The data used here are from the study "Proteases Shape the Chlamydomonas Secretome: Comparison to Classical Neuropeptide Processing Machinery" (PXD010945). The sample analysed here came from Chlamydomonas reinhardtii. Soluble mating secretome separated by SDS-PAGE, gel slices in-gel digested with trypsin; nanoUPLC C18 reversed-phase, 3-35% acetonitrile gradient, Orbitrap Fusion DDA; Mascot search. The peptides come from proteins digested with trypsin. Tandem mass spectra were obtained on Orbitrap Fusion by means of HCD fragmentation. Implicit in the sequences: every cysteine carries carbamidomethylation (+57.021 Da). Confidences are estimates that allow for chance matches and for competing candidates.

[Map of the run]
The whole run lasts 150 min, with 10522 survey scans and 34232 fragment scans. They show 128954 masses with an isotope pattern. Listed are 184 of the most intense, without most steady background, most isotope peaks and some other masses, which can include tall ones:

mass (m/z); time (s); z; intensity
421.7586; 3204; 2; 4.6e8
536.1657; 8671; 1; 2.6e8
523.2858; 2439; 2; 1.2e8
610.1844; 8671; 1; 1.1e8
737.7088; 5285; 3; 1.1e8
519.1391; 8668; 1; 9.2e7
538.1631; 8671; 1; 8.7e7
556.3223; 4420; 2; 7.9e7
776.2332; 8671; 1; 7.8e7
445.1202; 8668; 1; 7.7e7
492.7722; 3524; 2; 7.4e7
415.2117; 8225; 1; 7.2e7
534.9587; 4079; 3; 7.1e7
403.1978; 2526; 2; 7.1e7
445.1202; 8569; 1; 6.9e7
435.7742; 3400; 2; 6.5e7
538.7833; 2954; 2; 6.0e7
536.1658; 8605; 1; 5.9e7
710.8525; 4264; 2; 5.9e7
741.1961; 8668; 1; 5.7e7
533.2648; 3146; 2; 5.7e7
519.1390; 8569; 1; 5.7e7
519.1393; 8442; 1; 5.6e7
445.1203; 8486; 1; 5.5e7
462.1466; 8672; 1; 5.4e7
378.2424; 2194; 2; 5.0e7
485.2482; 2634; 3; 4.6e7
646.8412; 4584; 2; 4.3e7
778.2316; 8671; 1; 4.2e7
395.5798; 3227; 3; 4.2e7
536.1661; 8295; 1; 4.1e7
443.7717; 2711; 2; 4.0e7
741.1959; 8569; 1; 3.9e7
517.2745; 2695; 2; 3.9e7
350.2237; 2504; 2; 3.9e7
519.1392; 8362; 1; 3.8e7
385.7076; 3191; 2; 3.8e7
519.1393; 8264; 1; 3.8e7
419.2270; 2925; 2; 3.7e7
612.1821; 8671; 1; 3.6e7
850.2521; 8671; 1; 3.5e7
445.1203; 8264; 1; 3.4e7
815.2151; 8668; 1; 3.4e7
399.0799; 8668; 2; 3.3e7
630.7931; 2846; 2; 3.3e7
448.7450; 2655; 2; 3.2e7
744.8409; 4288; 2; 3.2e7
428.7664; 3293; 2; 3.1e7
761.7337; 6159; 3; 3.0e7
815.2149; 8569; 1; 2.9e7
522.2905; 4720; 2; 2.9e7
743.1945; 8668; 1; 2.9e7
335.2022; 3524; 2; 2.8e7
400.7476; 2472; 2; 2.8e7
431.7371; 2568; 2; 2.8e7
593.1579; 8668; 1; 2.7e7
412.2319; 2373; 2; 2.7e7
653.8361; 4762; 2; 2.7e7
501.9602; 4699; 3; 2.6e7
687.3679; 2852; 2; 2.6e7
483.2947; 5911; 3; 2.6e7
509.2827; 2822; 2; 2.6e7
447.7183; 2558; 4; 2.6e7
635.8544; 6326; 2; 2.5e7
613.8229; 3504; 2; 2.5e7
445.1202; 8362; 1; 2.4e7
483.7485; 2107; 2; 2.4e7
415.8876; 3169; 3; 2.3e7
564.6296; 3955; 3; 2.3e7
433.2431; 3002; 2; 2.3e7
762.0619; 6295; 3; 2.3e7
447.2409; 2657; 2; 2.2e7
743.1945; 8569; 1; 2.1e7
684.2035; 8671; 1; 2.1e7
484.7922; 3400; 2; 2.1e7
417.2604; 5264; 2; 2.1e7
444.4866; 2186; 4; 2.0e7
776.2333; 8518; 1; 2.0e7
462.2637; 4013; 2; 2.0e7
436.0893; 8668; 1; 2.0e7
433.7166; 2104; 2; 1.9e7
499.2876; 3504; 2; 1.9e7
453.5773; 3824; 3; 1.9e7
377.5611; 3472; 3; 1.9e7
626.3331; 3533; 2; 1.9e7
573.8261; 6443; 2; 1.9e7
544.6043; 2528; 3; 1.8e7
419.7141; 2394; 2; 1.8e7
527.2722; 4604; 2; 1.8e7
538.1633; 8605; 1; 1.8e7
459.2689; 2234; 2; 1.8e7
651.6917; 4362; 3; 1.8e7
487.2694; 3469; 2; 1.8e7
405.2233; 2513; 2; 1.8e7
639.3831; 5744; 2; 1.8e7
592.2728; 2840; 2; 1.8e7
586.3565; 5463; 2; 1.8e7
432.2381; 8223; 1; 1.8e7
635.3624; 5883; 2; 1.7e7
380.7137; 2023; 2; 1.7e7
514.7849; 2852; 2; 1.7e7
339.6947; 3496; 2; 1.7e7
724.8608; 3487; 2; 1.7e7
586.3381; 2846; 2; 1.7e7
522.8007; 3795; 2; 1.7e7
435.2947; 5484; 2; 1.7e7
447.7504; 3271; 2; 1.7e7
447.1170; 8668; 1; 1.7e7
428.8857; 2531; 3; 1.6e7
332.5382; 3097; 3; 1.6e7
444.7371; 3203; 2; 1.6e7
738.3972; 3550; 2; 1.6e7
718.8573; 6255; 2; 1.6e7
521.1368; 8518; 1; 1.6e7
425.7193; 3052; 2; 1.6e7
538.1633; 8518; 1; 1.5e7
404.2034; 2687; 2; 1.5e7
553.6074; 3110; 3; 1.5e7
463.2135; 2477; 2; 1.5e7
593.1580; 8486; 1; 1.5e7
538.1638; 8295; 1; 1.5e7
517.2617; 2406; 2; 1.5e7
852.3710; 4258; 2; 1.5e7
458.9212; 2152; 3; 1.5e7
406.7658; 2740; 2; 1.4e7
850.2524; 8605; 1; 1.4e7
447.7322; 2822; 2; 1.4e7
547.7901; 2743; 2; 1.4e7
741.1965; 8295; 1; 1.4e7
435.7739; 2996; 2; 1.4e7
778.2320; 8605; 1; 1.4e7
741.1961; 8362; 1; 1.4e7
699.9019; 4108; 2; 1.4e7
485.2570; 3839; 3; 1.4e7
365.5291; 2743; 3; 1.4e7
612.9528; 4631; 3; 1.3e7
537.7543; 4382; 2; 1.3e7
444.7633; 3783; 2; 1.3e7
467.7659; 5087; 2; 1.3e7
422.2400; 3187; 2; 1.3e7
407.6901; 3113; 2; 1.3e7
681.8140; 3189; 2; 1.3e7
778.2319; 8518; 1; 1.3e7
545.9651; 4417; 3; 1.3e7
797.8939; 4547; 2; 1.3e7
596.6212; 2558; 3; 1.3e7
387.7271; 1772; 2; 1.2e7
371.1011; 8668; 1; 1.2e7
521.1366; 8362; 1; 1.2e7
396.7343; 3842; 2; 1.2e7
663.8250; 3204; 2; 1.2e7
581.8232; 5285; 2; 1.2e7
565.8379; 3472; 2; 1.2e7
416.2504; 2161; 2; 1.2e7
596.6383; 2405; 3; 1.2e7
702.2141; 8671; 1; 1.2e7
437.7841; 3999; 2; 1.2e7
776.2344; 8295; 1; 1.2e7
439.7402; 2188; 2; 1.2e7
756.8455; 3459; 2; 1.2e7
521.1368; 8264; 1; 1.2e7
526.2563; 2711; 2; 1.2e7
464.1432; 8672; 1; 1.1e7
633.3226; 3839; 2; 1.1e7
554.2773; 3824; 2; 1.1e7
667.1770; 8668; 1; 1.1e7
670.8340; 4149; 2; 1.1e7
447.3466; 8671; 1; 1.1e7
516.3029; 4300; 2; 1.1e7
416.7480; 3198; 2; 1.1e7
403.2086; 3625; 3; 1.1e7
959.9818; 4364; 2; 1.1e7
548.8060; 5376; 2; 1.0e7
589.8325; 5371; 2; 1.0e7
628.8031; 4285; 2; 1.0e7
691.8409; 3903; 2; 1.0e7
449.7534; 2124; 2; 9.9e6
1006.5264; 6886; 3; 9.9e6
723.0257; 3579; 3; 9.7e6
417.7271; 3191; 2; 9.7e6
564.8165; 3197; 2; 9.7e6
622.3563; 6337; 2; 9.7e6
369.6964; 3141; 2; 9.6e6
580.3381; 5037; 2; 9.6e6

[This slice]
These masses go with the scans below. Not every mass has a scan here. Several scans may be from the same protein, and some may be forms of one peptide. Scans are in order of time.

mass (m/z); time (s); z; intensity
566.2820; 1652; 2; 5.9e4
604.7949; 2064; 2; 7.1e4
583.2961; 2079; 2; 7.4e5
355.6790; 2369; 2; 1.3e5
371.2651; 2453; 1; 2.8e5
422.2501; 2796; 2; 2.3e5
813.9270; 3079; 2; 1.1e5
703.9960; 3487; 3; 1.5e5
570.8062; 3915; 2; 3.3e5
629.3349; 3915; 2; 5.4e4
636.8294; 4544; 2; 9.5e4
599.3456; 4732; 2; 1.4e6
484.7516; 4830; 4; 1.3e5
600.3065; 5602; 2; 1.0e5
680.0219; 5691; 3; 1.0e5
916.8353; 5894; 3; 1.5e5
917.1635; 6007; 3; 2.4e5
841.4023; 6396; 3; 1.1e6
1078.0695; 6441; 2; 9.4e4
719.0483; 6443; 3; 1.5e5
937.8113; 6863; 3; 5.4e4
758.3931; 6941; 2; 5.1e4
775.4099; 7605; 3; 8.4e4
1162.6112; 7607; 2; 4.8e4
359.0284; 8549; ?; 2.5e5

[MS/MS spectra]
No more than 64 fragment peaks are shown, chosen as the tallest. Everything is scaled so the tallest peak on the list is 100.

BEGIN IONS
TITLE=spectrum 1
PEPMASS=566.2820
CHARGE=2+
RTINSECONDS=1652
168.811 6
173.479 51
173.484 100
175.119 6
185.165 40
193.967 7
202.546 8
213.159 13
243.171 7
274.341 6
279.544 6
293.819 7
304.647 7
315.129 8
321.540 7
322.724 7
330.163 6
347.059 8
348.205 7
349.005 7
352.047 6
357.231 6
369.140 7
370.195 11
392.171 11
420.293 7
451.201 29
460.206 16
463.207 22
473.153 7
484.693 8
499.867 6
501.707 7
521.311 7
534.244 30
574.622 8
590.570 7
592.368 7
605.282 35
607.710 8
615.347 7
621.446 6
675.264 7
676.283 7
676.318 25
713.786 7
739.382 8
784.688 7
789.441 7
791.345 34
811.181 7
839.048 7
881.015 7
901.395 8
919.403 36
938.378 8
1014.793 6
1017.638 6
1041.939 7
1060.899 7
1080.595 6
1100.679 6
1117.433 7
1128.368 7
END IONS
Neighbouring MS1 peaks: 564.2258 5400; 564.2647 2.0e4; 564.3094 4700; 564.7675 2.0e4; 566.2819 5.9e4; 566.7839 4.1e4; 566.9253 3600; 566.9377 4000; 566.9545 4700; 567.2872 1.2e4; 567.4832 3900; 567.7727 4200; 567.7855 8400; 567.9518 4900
Fragment matches:
175.119	y1
185.165	a2
213.159	b2
315.129	internal QDA
392.171	y3
451.201	y9-H2O²⁺
460.206	y9²⁺
463.207	y4
534.244	y5
605.282	y6
676.318	y7
791.345	y8
901.395	y9-H2O
919.403	y9
Ranking:
#1 LVQDAAAAGCR [almost certain]

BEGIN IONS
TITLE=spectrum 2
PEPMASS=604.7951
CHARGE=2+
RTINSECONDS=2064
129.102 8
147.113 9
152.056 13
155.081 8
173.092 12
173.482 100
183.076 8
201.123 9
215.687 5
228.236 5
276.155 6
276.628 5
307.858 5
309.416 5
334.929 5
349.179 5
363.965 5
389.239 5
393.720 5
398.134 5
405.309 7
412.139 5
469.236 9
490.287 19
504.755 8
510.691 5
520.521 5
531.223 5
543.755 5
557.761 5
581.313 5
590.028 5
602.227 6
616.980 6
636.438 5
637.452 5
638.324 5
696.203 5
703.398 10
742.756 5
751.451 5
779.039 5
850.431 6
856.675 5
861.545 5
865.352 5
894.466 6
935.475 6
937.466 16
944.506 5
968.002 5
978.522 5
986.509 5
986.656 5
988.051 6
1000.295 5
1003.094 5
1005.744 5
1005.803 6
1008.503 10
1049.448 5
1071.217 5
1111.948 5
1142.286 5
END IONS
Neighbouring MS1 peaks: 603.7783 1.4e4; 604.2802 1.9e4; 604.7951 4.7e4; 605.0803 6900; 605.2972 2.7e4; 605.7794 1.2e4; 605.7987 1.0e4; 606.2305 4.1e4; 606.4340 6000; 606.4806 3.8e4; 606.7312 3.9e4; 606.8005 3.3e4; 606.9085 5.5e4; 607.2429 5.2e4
Fragment matches:
129.102	y1-H2O
147.113	y1
173.092	a2
183.076	b2-H2O
276.155	y2
389.239	y3
469.236	y8²⁺
490.287	y4
504.755	y9²⁺
602.227	b6-H2O
703.398	y6
850.431	y7
937.466	y8
944.506	y9-CH4SO
1008.503	y9
Ranking:
#1 EAASM[+15.9949]NVTLEK [almost certain]

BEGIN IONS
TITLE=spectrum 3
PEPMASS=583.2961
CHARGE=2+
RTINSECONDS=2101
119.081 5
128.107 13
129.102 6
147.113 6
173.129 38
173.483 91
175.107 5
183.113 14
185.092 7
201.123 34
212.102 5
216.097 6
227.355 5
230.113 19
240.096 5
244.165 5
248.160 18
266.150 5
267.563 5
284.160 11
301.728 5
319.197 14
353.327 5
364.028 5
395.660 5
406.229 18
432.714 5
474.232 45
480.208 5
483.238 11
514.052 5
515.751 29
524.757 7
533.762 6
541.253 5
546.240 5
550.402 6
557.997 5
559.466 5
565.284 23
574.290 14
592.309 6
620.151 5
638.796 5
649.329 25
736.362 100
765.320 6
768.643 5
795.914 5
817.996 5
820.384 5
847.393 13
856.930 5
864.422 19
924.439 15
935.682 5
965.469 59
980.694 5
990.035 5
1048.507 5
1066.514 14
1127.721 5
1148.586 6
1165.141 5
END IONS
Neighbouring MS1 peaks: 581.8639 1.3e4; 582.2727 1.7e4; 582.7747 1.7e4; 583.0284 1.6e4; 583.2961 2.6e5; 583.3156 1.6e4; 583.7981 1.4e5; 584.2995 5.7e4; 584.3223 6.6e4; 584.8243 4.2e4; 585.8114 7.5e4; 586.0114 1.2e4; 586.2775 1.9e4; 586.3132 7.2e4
Fragment matches:
129.102	y1-H2O
147.113	y1
173.129	a2
183.113	b2-H2O
201.123	b2
212.102	internal TQ-H2O
216.097	internal QS
230.113	internal TQ
248.160	y2
284.160	b3-H2O
319.197	y3
406.229	y4
432.714	y8²⁺
474.232	y9-H2O²⁺
483.238	y9²⁺
524.757	y10-H2O²⁺
533.762	y10²⁺
592.309	y5
649.329	y6
736.362	y7
847.393	b8
864.422	y8
965.469	y9
1048.507	y10-H2O
1066.514	y10
Ranking:
#1 VTTQSGWSATK [almost certain]

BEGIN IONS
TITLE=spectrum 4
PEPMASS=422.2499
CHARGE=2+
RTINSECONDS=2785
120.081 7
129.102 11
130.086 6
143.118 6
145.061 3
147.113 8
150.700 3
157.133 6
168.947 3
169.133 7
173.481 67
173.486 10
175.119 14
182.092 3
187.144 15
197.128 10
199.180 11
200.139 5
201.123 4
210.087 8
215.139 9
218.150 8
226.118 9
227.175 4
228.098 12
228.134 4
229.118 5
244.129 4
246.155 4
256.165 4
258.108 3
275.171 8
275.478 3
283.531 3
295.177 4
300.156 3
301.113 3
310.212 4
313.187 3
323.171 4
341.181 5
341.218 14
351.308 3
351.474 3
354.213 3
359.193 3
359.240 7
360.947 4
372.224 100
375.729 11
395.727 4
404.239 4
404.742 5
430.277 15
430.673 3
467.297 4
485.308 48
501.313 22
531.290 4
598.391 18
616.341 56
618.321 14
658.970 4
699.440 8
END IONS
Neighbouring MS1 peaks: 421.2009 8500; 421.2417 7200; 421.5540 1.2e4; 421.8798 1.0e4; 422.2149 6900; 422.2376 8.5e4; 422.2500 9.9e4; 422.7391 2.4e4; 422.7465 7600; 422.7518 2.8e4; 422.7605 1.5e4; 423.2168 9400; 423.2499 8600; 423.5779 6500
Fragment matches:
129.102	y1-H2O
130.086	y1-NH3
145.061	b2
147.113	y1
200.139	y2-H2O
201.123	y2-NH3
218.150	y2
226.118	internal PGA
228.098	b3-H2O
275.171	y3
341.181	b4-H2O
341.218	y7-H2O²⁺
354.213	y4-H2O
359.193	b4
372.224	y4
485.308	y5
598.391	y6
699.440	y7
Ranking:
#1 GSTLIPGAK [almost certain]
Further peaks fit a co-eluting peptide: GGIDAAIAR, 2+, precursor 422.24. Ions: y1 175.119, b3 228.134, y2 246.155, y3 359.240, y4 430.277, y5 501.313, y6 616.341

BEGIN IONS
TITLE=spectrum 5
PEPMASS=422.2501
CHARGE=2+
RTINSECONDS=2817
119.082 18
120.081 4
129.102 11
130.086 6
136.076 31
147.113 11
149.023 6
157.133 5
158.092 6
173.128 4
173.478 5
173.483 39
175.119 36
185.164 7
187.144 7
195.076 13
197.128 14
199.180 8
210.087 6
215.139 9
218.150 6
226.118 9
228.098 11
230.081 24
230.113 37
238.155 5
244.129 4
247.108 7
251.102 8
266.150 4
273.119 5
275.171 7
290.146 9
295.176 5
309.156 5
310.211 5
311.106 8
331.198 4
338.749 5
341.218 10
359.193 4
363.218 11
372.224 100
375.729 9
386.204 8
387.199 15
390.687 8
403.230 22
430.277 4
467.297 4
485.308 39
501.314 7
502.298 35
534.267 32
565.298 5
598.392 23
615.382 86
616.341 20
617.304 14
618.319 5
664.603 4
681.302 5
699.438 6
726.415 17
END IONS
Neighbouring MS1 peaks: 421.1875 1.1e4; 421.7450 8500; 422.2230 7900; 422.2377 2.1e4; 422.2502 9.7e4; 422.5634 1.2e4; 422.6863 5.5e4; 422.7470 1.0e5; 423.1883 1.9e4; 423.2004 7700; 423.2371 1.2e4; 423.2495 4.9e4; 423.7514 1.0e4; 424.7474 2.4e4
The same precursor as scan 4. Shared peaks include that scan's b4, y1, y2, y3, y4, y5, y6 and y7.
Fragment matches:
129.102	y1-H2O
130.086	y1-NH3
147.113	y1
218.150	y2
226.118	internal PGA
228.098	b3-H2O
275.171	y3
331.198	a4
341.218	y7-H2O²⁺
359.193	b4
372.224	y4
485.308	y5
598.392	y6
699.438	y7
Ranking:
#1 GSTLIPGAK [almost certain]

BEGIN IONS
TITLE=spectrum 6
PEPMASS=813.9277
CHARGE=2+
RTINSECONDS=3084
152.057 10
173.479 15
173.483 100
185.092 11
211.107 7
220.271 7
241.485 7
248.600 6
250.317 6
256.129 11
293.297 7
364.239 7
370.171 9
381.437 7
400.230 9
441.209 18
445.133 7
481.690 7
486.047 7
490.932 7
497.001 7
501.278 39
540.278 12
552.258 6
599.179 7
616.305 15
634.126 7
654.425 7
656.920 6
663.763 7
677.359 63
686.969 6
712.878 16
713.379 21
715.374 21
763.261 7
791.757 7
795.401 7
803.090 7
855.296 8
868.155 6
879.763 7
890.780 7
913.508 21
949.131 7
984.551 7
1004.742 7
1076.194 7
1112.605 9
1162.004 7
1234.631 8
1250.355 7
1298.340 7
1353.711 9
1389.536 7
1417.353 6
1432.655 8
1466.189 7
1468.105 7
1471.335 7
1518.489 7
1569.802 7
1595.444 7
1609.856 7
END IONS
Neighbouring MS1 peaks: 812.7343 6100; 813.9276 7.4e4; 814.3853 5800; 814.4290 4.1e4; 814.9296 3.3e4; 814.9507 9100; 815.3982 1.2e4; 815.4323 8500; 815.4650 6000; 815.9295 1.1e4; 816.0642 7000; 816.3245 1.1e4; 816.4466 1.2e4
Fragment matches:
185.092	b2-H2O
256.129	b3-H2O
370.171	internal PGSQ
400.230	y4
441.209	internal PGSQA
501.278	y5
540.278	internal PGSQAV
616.305	y6
677.359	y14²⁺
712.878	y15²⁺
713.379	y15²⁺+i
715.374	y7
795.401	b9-H2O
913.508	y9
984.551	y10
1112.605	y11
1353.711	y14
Ranking:
#1 TTAPGSQAVVVDTPAGR [almost certain]

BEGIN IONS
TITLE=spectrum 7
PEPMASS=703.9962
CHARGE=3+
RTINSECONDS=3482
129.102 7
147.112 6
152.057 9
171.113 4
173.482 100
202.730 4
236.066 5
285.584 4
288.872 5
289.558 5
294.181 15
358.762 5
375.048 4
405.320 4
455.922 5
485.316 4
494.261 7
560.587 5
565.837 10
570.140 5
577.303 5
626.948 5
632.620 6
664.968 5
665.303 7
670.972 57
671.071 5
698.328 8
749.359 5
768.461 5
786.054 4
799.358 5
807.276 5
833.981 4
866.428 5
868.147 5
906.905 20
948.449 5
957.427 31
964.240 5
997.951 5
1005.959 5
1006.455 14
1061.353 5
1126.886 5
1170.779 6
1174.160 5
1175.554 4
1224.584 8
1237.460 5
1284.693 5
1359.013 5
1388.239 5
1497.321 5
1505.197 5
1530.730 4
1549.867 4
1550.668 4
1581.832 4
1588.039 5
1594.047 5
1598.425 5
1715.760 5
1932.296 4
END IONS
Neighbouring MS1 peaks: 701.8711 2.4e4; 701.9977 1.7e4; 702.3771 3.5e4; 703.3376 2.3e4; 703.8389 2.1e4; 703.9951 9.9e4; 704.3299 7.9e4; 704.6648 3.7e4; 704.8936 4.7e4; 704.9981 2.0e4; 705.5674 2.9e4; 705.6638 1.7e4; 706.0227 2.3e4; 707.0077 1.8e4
Fragment matches:
129.102	y1-H2O
147.112	y1
294.181	y2
494.261	y4
670.972	y20³⁺
799.358	b10
906.905	y18²⁺
957.427	y19²⁺
1005.959	y20²⁺
1224.584	y10
Ranking:
#1 VPTGSDGGAGSPNKFEDAEFK [highly likely]

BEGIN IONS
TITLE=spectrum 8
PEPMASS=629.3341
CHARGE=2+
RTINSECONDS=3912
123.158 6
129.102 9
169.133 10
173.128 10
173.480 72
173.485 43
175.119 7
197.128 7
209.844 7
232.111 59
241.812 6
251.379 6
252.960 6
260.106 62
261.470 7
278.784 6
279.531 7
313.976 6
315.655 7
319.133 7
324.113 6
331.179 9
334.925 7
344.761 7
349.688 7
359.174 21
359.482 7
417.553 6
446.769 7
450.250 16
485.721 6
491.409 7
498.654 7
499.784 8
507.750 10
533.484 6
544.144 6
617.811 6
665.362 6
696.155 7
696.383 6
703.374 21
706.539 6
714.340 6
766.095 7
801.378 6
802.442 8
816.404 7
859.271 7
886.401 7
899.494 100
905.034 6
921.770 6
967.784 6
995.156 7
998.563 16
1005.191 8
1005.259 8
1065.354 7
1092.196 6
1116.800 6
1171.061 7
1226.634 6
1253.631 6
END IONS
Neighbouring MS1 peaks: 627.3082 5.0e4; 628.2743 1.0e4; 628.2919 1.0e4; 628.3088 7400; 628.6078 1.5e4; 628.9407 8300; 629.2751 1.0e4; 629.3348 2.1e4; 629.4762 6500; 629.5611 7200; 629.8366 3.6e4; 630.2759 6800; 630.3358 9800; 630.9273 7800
Fragment matches:
169.133	internal VP-CO
175.119	y1
197.128	internal VP
232.111	a2
260.106	b2
331.179	a3
359.174	b3
450.250	y8²⁺
499.784	y9²⁺
703.374	y6
802.442	y7
899.494	y8
998.563	y9
Ranking:
#1 CVVPVIENTAR [almost certain]

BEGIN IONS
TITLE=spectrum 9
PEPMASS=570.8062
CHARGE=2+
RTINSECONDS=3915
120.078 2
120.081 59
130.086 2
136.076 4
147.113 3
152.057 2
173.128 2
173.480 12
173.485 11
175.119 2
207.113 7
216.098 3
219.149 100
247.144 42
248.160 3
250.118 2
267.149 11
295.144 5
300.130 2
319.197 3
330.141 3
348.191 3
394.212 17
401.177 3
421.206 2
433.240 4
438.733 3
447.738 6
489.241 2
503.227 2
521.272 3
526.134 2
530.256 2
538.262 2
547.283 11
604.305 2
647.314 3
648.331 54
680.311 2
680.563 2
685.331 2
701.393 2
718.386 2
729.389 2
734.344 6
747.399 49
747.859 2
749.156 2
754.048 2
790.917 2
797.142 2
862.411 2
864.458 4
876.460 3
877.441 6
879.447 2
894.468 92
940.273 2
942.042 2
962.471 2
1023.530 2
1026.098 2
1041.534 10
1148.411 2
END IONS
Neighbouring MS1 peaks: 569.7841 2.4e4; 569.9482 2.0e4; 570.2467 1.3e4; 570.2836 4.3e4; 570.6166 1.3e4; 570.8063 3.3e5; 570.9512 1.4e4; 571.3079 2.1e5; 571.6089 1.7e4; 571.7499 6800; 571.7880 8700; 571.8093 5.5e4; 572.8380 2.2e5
Fragment matches:
120.081	imm. F
130.086	y1-NH3
147.113	y1
216.098	internal TN
219.149	a2
247.144	b2
248.160	y2
267.149	internal FF-CO
295.144	internal FF
300.130	internal NNA
319.197	y3
330.141	internal TNN
348.191	internal FVT
394.212	b3
401.177	internal TNNA
433.240	y4
438.733	y8-H2O²⁺
447.738	y8²⁺
521.272	y9²⁺
530.256	y5-NH3
547.283	y5
648.331	y6
729.389	y7-H2O
747.399	y7
876.460	y8-H2O
877.441	y8-NH3
894.468	y8
1023.530	y9-H2O
1041.534	y9
Ranking:
#1 VFFVTNNATK [almost certain]

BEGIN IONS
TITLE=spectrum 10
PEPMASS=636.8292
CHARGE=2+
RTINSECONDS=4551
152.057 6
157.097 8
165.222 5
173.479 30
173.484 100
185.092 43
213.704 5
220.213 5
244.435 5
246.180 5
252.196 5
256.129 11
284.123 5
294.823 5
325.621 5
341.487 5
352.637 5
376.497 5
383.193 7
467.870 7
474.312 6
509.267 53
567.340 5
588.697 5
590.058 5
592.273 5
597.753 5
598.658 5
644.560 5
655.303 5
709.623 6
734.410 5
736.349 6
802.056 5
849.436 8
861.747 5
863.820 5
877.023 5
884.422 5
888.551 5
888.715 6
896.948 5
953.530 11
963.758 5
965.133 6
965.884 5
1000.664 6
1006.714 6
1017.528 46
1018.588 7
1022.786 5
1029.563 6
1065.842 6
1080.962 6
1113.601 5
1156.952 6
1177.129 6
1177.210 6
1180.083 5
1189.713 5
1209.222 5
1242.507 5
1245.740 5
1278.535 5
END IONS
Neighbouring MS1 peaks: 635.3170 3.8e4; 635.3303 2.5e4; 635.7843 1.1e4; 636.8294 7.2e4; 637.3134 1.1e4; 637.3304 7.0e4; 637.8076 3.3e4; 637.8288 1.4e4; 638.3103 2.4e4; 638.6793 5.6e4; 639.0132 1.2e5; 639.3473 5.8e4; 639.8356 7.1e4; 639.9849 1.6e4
Fragment matches: -
Ranking: unidentified

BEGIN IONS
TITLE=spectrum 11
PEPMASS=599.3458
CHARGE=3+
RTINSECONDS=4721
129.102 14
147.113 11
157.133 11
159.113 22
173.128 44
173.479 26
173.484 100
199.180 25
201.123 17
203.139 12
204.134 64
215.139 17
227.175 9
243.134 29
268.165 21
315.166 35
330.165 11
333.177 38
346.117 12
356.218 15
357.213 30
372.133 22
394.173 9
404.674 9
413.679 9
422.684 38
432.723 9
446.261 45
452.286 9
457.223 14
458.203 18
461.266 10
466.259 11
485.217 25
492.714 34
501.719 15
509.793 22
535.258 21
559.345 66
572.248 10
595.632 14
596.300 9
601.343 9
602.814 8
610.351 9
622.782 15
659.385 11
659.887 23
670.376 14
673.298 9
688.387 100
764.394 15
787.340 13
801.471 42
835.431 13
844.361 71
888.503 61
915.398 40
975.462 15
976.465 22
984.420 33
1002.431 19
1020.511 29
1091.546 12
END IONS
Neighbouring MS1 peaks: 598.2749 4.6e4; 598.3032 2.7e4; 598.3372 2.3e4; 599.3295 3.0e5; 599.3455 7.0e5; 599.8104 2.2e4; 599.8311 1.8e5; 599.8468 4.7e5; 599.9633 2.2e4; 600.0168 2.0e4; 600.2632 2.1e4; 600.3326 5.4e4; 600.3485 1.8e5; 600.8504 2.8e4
Fragment matches: -
Ranking: none found

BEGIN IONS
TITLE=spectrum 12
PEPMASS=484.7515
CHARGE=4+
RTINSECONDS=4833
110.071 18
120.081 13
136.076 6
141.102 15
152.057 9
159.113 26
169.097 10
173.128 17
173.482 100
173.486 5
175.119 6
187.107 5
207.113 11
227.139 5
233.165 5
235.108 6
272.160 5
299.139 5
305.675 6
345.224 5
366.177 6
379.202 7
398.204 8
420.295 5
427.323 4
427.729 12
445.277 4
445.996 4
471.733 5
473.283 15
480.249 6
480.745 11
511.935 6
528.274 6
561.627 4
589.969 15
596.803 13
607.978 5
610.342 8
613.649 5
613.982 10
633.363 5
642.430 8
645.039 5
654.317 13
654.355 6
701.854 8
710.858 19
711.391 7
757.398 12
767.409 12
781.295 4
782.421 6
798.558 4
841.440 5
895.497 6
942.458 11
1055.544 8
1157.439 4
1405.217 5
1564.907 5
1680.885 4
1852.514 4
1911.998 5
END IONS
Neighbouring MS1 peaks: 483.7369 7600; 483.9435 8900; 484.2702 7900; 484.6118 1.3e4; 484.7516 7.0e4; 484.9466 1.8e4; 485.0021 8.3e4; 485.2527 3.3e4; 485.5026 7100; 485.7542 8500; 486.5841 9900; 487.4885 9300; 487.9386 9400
Fragment matches:
110.071	imm. H
120.081	imm. F
141.102	a2
169.097	b2
175.119	y1
207.113	internal SF-CO
235.108	internal SF
305.675	y5²⁺
345.224	y3
366.177	internal LDH
398.204	y10³⁺
471.733	y8²⁺
473.283	y4
480.249	prec-H2O⁴⁺
511.935	y13³⁺
528.274	y9²⁺
589.969	y15³⁺
596.803	y10²⁺
610.342	y5
613.649	y16³⁺
613.982	y16³⁺+i
654.317	y11²⁺
701.854	y12-H2O²⁺
710.858	y12²⁺
711.391	y6
782.421	y7
942.458	y8
1055.544	y9
Ranking:
#1 PASFILDHLCATHQVAR [almost certain]

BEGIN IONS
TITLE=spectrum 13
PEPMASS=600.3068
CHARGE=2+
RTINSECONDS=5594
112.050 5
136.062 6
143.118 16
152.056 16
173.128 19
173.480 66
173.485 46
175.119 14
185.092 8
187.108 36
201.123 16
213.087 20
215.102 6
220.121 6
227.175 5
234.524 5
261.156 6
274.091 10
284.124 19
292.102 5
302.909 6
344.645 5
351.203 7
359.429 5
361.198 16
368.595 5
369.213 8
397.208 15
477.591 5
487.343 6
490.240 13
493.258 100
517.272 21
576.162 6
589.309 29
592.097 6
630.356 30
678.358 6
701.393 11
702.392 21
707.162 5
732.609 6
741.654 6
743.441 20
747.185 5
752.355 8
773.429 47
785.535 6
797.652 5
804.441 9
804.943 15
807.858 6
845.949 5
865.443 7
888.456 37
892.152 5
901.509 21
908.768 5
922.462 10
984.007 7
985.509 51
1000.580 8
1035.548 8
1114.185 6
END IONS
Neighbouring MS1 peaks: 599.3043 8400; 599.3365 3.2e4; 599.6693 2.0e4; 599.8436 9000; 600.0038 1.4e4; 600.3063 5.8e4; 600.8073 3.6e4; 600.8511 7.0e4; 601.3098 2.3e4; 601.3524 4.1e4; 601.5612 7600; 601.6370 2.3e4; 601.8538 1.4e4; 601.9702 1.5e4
Fragment matches:
175.119	y1
187.108	a2
215.102	b2
284.124	internal PDA
361.198	y2
397.208	internal PDAL
490.240	y3
493.258	y8²⁺
589.309	y4
702.392	y5
773.429	y6
888.456	y7
985.509	y8
Ranking:
#1 DVPDALVEWR [almost certain]
Further peaks fit a co-eluting peptide: SLVSLIQQAGGK, 2+, precursor 600.85. Ions: b2 201.123, y3 261.156, y7 701.393, y9 901.509, y10 1000.580

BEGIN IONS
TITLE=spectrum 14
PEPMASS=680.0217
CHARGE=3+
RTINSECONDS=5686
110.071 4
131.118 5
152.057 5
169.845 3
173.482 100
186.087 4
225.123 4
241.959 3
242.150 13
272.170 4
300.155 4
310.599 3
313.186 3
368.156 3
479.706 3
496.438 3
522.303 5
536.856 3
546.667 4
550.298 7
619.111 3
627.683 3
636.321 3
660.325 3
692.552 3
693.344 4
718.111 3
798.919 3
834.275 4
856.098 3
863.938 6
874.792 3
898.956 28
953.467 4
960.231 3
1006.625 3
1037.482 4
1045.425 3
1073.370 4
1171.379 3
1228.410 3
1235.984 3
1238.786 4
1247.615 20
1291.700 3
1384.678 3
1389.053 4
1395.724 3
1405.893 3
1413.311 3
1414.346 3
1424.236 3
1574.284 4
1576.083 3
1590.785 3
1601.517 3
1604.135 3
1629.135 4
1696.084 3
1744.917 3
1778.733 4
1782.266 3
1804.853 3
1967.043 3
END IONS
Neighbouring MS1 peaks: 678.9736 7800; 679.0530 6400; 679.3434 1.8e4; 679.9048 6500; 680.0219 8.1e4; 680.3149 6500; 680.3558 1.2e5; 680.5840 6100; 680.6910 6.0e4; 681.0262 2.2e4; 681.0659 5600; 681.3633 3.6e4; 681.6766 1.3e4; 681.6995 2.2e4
Fragment matches:
110.071	imm. H
225.123	b2-NH3
242.150	b2
300.155	internal AEV
313.186	b3
550.298	b10-NH3²⁺
798.919	y13²⁺
898.956	y15²⁺
1037.482	y8
1247.615	y10
1384.678	y11
Ranking:
#1 LQAEVLHPLDQWQAAYR [highly likely]

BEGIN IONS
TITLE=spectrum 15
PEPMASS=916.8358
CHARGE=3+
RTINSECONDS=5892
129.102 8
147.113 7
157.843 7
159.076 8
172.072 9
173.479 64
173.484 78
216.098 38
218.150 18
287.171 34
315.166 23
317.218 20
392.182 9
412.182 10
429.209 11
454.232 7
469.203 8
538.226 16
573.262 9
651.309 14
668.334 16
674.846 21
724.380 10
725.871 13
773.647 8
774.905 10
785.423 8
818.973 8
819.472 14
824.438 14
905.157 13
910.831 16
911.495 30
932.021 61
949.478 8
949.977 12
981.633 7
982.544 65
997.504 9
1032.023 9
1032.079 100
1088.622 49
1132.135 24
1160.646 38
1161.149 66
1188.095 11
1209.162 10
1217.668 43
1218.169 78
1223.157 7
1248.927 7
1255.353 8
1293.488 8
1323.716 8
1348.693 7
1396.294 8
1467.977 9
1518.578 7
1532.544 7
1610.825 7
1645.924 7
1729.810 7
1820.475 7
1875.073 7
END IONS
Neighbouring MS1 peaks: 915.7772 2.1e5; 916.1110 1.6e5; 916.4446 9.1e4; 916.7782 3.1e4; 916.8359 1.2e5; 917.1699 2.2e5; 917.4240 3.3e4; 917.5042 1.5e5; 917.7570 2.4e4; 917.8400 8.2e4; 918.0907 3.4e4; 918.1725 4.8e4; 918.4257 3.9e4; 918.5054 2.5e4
Fragment matches:
129.102	y1-H2O
147.113	y1
159.076	b2
172.072	internal NG
216.098	b3
218.150	y2
287.171	a4
315.166	b4
317.218	y3
412.182	b5-NH3
429.209	b5
469.203	b6-NH3
573.262	b7
668.334	b8-H2O
818.973	y16²⁺
819.472	y16²⁺+i
910.831	prec-H2O³⁺
932.021	y18²⁺
982.544	y19²⁺
1032.079	y20²⁺
1088.622	y21²⁺
1132.135	y22²⁺
1160.646	y23²⁺
1161.149	y23²⁺+i
1209.162	y24-NH3²⁺
1217.668	y24²⁺
1218.169	y24²⁺+i
Ranking:
#1 TGGVNGSIVTPEALARPENAGLEVVVAK [highly likely]

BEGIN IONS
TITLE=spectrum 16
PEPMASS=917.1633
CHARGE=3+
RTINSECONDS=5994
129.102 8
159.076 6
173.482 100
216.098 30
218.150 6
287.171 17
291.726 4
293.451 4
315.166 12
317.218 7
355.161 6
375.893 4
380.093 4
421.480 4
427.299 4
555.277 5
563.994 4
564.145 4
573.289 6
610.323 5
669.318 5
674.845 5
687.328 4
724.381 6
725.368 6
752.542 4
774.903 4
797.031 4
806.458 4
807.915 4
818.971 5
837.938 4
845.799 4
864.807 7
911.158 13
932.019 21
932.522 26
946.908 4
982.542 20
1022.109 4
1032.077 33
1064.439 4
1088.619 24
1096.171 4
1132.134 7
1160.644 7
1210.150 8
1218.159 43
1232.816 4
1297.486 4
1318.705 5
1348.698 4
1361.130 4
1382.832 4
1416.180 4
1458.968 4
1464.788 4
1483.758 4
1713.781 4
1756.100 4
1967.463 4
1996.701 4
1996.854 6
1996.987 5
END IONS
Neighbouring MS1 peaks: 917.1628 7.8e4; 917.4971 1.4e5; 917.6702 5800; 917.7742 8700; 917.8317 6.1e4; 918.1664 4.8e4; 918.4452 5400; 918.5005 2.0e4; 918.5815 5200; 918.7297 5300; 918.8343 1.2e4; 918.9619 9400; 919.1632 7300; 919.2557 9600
Against scan 15, the neutral mass is about 0.98 Da heavier. Recurring here: that scan's y3, y16²⁺, y18²⁺, y19²⁺, y20²⁺, y21²⁺, y22²⁺ and y23²⁺. Shifted by that mass, divided by the ion's charge: scan 15's y24²⁺ to 1218.159.
Fragment matches:
129.102	y1-H2O
159.076	b2
216.098	b3
218.150	y2
287.171	a4
315.166	b4
317.218	y3
669.318	b8-H2O
687.328	b8
818.971	y16²⁺
911.158	prec-H2O³⁺
932.019	y18²⁺
932.522	y18²⁺+i
982.542	y19²⁺
1032.077	y20²⁺
1088.619	y21²⁺
1132.134	y22²⁺
1160.644	y23²⁺
1218.159	y24²⁺
Ranking:
#1 TGGVN[+0.9840]GSIVTPEALARPENAGLEVVVAK [highly likely]

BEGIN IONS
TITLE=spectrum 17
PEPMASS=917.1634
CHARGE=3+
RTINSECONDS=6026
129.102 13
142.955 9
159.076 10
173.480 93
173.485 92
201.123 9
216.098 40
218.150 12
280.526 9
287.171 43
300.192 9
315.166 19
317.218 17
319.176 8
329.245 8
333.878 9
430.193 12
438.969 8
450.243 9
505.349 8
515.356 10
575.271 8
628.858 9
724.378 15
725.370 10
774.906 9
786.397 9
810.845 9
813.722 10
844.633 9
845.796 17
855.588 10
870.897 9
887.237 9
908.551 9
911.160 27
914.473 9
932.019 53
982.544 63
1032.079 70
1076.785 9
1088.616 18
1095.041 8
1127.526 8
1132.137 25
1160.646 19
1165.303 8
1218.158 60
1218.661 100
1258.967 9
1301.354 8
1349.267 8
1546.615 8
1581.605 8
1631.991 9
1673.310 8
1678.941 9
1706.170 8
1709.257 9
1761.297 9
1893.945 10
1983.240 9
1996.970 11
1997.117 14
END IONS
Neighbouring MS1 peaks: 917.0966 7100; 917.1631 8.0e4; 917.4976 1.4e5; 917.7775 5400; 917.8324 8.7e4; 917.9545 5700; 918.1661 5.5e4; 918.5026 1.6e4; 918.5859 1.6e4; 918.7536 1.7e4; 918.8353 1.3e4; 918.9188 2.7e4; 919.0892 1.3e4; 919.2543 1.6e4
Same precursor as scan 16. Shared peaks include scan 16's y3, y18²⁺, y19²⁺, y20²⁺, y21²⁺, y22²⁺, y23²⁺ and y24²⁺.
Fragment matches:
129.102	y1-H2O
159.076	b2
201.123	y2-NH3
216.098	b3
218.150	y2
287.171	a4
300.192	y3-NH3
315.166	b4
317.218	y3
430.193	b5
515.356	y5
786.397	b9
911.160	prec-H2O³⁺
932.019	y18²⁺
982.544	y19²⁺
1032.079	y20²⁺
1088.616	y21²⁺
1132.137	y22²⁺
1160.646	y23²⁺
1218.158	y24²⁺
1218.661	y24²⁺+i
Ranking:
#1 TGGVN[+0.9840]GSIVTPEALARPENAGLEVVVAK [highly likely]

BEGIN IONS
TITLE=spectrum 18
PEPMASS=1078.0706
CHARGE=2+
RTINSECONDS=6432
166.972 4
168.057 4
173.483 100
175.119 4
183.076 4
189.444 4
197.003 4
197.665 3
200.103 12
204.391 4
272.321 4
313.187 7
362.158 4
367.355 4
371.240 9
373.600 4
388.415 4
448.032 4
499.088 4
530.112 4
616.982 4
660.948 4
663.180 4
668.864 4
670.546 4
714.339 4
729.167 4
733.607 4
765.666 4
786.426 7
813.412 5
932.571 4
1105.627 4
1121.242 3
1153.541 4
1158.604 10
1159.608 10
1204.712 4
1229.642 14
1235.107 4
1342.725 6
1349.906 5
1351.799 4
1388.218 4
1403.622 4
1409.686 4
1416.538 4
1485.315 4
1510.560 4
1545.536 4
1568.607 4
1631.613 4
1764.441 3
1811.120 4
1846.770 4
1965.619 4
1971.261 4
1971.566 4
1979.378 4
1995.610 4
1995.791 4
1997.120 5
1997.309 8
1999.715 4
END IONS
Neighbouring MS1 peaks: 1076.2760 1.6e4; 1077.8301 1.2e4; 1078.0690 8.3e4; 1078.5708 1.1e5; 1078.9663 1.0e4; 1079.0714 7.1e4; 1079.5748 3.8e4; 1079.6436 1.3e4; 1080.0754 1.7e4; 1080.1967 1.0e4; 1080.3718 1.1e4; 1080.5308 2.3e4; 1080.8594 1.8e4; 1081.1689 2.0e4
Fragment matches:
175.119	y1
183.076	b2-NH3
200.103	b2
313.187	b3
371.240	y3
714.339	b8
786.426	y7
813.412	b9
1158.604	y11
1159.608	y11+i
1229.642	y12
1342.725	y13
Ranking:
#1 AQIASGGEVIAGPAFSAAWPVR [highly likely]

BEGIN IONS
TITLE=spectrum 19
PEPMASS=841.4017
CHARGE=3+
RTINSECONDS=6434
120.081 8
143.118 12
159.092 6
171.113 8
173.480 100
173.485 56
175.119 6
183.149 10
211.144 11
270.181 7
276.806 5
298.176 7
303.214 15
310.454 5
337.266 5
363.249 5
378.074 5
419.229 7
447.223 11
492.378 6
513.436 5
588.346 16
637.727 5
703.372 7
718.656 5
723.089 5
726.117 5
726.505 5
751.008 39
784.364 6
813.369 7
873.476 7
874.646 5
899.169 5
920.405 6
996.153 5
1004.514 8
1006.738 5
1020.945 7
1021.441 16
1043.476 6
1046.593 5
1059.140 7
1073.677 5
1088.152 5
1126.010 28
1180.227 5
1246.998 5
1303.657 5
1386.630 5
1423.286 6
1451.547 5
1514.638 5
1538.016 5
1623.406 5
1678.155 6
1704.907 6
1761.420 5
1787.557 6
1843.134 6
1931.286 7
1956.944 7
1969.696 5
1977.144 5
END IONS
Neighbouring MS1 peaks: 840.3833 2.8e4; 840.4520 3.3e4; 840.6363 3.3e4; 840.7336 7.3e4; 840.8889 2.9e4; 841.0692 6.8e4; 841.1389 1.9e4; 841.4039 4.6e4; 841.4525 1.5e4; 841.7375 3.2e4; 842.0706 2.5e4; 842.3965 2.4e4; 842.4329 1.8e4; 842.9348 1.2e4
Fragment matches: -
Ranking: unknown

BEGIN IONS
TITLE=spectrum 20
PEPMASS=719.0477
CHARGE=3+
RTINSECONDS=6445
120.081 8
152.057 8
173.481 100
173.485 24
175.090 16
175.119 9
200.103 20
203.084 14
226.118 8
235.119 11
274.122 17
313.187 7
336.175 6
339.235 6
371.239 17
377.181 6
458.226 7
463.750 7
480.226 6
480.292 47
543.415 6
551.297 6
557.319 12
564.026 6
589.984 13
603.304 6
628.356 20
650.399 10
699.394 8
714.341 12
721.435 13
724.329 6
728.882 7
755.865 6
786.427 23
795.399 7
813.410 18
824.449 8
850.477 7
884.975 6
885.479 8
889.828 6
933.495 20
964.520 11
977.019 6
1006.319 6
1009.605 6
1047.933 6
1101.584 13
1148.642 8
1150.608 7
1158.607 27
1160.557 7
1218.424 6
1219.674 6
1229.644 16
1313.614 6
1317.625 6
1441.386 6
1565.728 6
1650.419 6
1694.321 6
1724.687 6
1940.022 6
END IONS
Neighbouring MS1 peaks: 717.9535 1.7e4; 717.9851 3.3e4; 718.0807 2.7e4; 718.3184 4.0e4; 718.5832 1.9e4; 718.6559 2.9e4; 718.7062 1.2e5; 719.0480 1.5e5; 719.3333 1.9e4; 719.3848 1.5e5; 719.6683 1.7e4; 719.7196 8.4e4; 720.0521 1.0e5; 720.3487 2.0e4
The same neutral mass as scan 18, at another charge and at about the same time. The peaks in common include that scan's b3, b8, b9, y1, y3, y7, y11 and y12.
Fragment matches:
120.081	imm. F
175.119	y1
200.103	b2
226.118	internal AGP
313.187	b3
371.239	y3
377.181	internal AFSA
551.297	y10²⁺
557.319	y4
628.356	y5
699.394	y6
714.341	b8
786.427	y7
795.399	b9-H2O
813.410	b9
933.495	y8
1101.584	y10
1158.607	y11
1229.644	y12
Ranking:
#1 AQIASGGEVIAGPAFSAAWPVR [almost certain]

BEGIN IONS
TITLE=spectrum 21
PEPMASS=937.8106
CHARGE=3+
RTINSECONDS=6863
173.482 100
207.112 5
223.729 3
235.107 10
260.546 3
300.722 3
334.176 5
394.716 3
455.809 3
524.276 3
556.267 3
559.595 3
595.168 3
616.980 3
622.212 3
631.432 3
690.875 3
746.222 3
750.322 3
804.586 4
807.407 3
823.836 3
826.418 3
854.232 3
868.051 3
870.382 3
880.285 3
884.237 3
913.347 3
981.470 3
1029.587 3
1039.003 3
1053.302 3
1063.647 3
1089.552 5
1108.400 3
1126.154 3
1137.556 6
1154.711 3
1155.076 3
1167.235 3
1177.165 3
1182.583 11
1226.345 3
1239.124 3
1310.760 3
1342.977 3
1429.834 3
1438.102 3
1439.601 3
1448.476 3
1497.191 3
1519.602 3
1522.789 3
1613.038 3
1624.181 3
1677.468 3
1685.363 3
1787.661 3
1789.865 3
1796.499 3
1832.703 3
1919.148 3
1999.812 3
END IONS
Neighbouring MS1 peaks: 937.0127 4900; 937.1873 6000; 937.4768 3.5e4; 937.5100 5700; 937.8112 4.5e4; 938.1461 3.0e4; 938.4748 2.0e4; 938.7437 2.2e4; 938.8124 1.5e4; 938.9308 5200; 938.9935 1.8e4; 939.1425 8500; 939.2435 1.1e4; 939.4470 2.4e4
Fragment matches:
207.112	a2
235.107	b2
334.176	b3
826.418	y24³⁺
981.470	y9
1089.552	y21²⁺
1137.556	y11
1182.583	y23²⁺
1239.124	y24²⁺
Ranking:
#1 AYVIGEEGLVEELTAVGVQCVGGPAHR via the M+1 peak [about even]

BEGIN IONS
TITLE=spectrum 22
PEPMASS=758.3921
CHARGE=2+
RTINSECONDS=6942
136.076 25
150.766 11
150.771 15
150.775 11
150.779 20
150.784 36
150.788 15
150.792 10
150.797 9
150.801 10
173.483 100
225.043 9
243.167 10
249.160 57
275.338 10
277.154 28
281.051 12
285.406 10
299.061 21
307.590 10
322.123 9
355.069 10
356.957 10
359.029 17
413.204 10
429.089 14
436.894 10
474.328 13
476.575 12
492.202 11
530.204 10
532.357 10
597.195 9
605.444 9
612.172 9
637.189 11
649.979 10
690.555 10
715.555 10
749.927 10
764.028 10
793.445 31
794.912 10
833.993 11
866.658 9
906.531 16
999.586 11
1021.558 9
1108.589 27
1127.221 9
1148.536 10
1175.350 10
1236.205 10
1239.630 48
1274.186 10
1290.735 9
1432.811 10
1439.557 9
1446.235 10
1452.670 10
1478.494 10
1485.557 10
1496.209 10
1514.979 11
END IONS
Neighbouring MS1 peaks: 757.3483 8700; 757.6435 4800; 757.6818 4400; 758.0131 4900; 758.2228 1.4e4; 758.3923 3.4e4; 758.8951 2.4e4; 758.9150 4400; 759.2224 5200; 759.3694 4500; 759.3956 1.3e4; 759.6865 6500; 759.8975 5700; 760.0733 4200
Fragment matches:
136.076	imm. Y
243.167	y2-NH3
249.160	a2
277.154	b2
474.328	y4
793.445	y7
906.531	y8
1021.558	y9
1108.589	y10
1239.630	y11
Ranking:
#1 LYMSDIGDFLTIK [almost certain]

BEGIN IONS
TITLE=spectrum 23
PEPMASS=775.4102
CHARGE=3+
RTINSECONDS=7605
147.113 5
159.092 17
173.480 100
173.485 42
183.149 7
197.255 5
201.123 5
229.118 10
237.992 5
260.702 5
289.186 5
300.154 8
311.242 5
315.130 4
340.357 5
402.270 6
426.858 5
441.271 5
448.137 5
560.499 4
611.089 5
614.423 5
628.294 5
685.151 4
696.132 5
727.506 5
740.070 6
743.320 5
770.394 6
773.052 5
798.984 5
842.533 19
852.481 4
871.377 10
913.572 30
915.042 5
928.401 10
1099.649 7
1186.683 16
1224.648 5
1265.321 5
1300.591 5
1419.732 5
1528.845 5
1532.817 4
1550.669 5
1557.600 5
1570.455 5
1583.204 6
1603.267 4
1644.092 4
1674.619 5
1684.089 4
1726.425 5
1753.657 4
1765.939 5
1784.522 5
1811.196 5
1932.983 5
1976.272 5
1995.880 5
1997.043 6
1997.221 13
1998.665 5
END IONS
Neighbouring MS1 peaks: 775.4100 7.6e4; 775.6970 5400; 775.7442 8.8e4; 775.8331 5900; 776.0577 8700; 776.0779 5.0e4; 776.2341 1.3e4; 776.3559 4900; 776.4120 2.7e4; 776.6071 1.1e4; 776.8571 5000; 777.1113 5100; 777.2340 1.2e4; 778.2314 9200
Fragment matches:
147.113	y1
159.092	imm. W
201.123	a2
229.118	b2
289.186	y3
300.154	b3
315.130	internal DAAG
402.270	y4
441.271	internal DLIV
614.423	y6
628.294	b7
727.506	y7
743.320	b8
842.533	y8
871.377	b10
913.572	y9
928.401	b11
1099.649	y10
1186.683	y11
Ranking:
#1 IDAAGAEDGAGPISWADLIVLAAK [almost certain]

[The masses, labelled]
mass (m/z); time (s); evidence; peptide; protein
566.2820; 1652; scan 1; LVQDAAAAGCR; CN hydrolase domain-containing protein (A0A2K3CX43)
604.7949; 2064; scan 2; EAASM[+15.9949]NVTLEK; BAR domain-containing protein (A8IZS7)
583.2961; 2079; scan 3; VTTQSGWSATK; Plant heme peroxidase family profile domain-containing protein (A8JG56)
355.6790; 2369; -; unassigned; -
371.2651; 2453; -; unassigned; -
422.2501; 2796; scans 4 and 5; GSTLIPGAK; Phosphoglycolate phosphatase (A8IG47)
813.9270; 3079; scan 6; TTAPGSQAVVVDTPAGR; CN hydrolase domain-containing protein (A0A2K3CX43)
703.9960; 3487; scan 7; VPTGSDGGAGSPNKFEDAEFK; BAR domain-containing protein (A8IZS7)
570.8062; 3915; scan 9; VFFVTNNATK; Phosphoglycolate phosphatase (A8IG47)
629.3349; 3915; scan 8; CVVPVIENTAR; Probable bifunctional methylthioribulose-1-phosphate dehydratase/enolase-phosphatase E1 (A0A2K3E5R9)
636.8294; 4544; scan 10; unassigned; -
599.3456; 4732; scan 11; unassigned; -
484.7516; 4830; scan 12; PASFILDHLCATHQVAR; Phosphoglycolate phosphatase (A8IG47)
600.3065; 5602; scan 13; DVPDALVEWR; Probable bifunctional methylthioribulose-1-phosphate dehydratase/enolase-phosphatase E1 (A0A2K3E5R9)
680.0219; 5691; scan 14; LQAEVLHPLDQWQAAYR; BAR domain-containing protein (A8IZS7)
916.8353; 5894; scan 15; TGGVNGSIVTPEALARPENAGLEVVVAK; Plant heme peroxidase family profile domain-containing protein (A8JG56)
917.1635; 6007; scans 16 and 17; TGGVN[+0.9840]GSIVTPEALARPENAGLEVVVAK; Plant heme peroxidase family profile domain-containing protein (A8JG56)
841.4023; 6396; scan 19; unassigned; -
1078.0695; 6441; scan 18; AQIASGGEVIAGPAFSAAWPVR; Plant heme peroxidase family profile domain-containing protein (A8JG56)
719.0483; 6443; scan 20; AQIASGGEVIAGPAFSAAWPVR; Plant heme peroxidase family profile domain-containing protein (A8JG56)
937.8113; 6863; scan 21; AYVIGEEGLVEELTAVGVQCVGGPAHR via the M+1 peak (uncertain); Phosphoglycolate phosphatase (A8IG47), if the peptide is right
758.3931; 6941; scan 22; LYMSDIGDFLTIK; Phosphoglycolate phosphatase (A8IG47)
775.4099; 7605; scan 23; IDAAGAEDGAGPISWADLIVLAAK; Plant heme peroxidase family profile domain-containing protein (A8JG56)
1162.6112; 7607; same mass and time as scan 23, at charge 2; IDAAGAEDGAGPISWADLIVLAAK; Plant heme peroxidase family profile domain-containing protein (A8JG56)
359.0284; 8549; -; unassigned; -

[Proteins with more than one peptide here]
- Scans 1 and 6: 2 peptides of CN hydrolase domain-containing protein (CHLRE_14g609030v5, A0A2K3CX43). These scans cover residues 60-70 and 167-183 of its 330 residues.
- Scans 2, 7 and 14: 3 peptides of BAR domain-containing protein (CHLRE_09g392500v5, A8IZS7). These scans cover residues 116-132, 154-164 and 176-196 of its 340 residues.
- Scans 3, 15, 16, 17, 18, 20 and 23: 4 peptides of Plant heme peroxidase family profile domain-containing protein (CHLRE_05g233900v5, A8JG56). These scans cover residues 122-149, 157-191 and 195-216 of its 347 residues.
- Scans 4, 5, 9, 12 and 22: 4 peptides of Phosphoglycolate phosphatase (CHLRE_10g438100v5, A8IG47). These scans cover residues 30-38, 51-60, 218-234 and 282-294 of its 304 residues. Scan 21 may belong here too.
- Scans 8 and 13: 2 peptides of Probable bifunctional methylthioribulose-1-phosphate dehydratase/enolase-phosphatase E1 (CHLRE_01g016528v5, A0A2K3E5R9). These scans cover residues 145-155 and 378-387 of its 500 residues.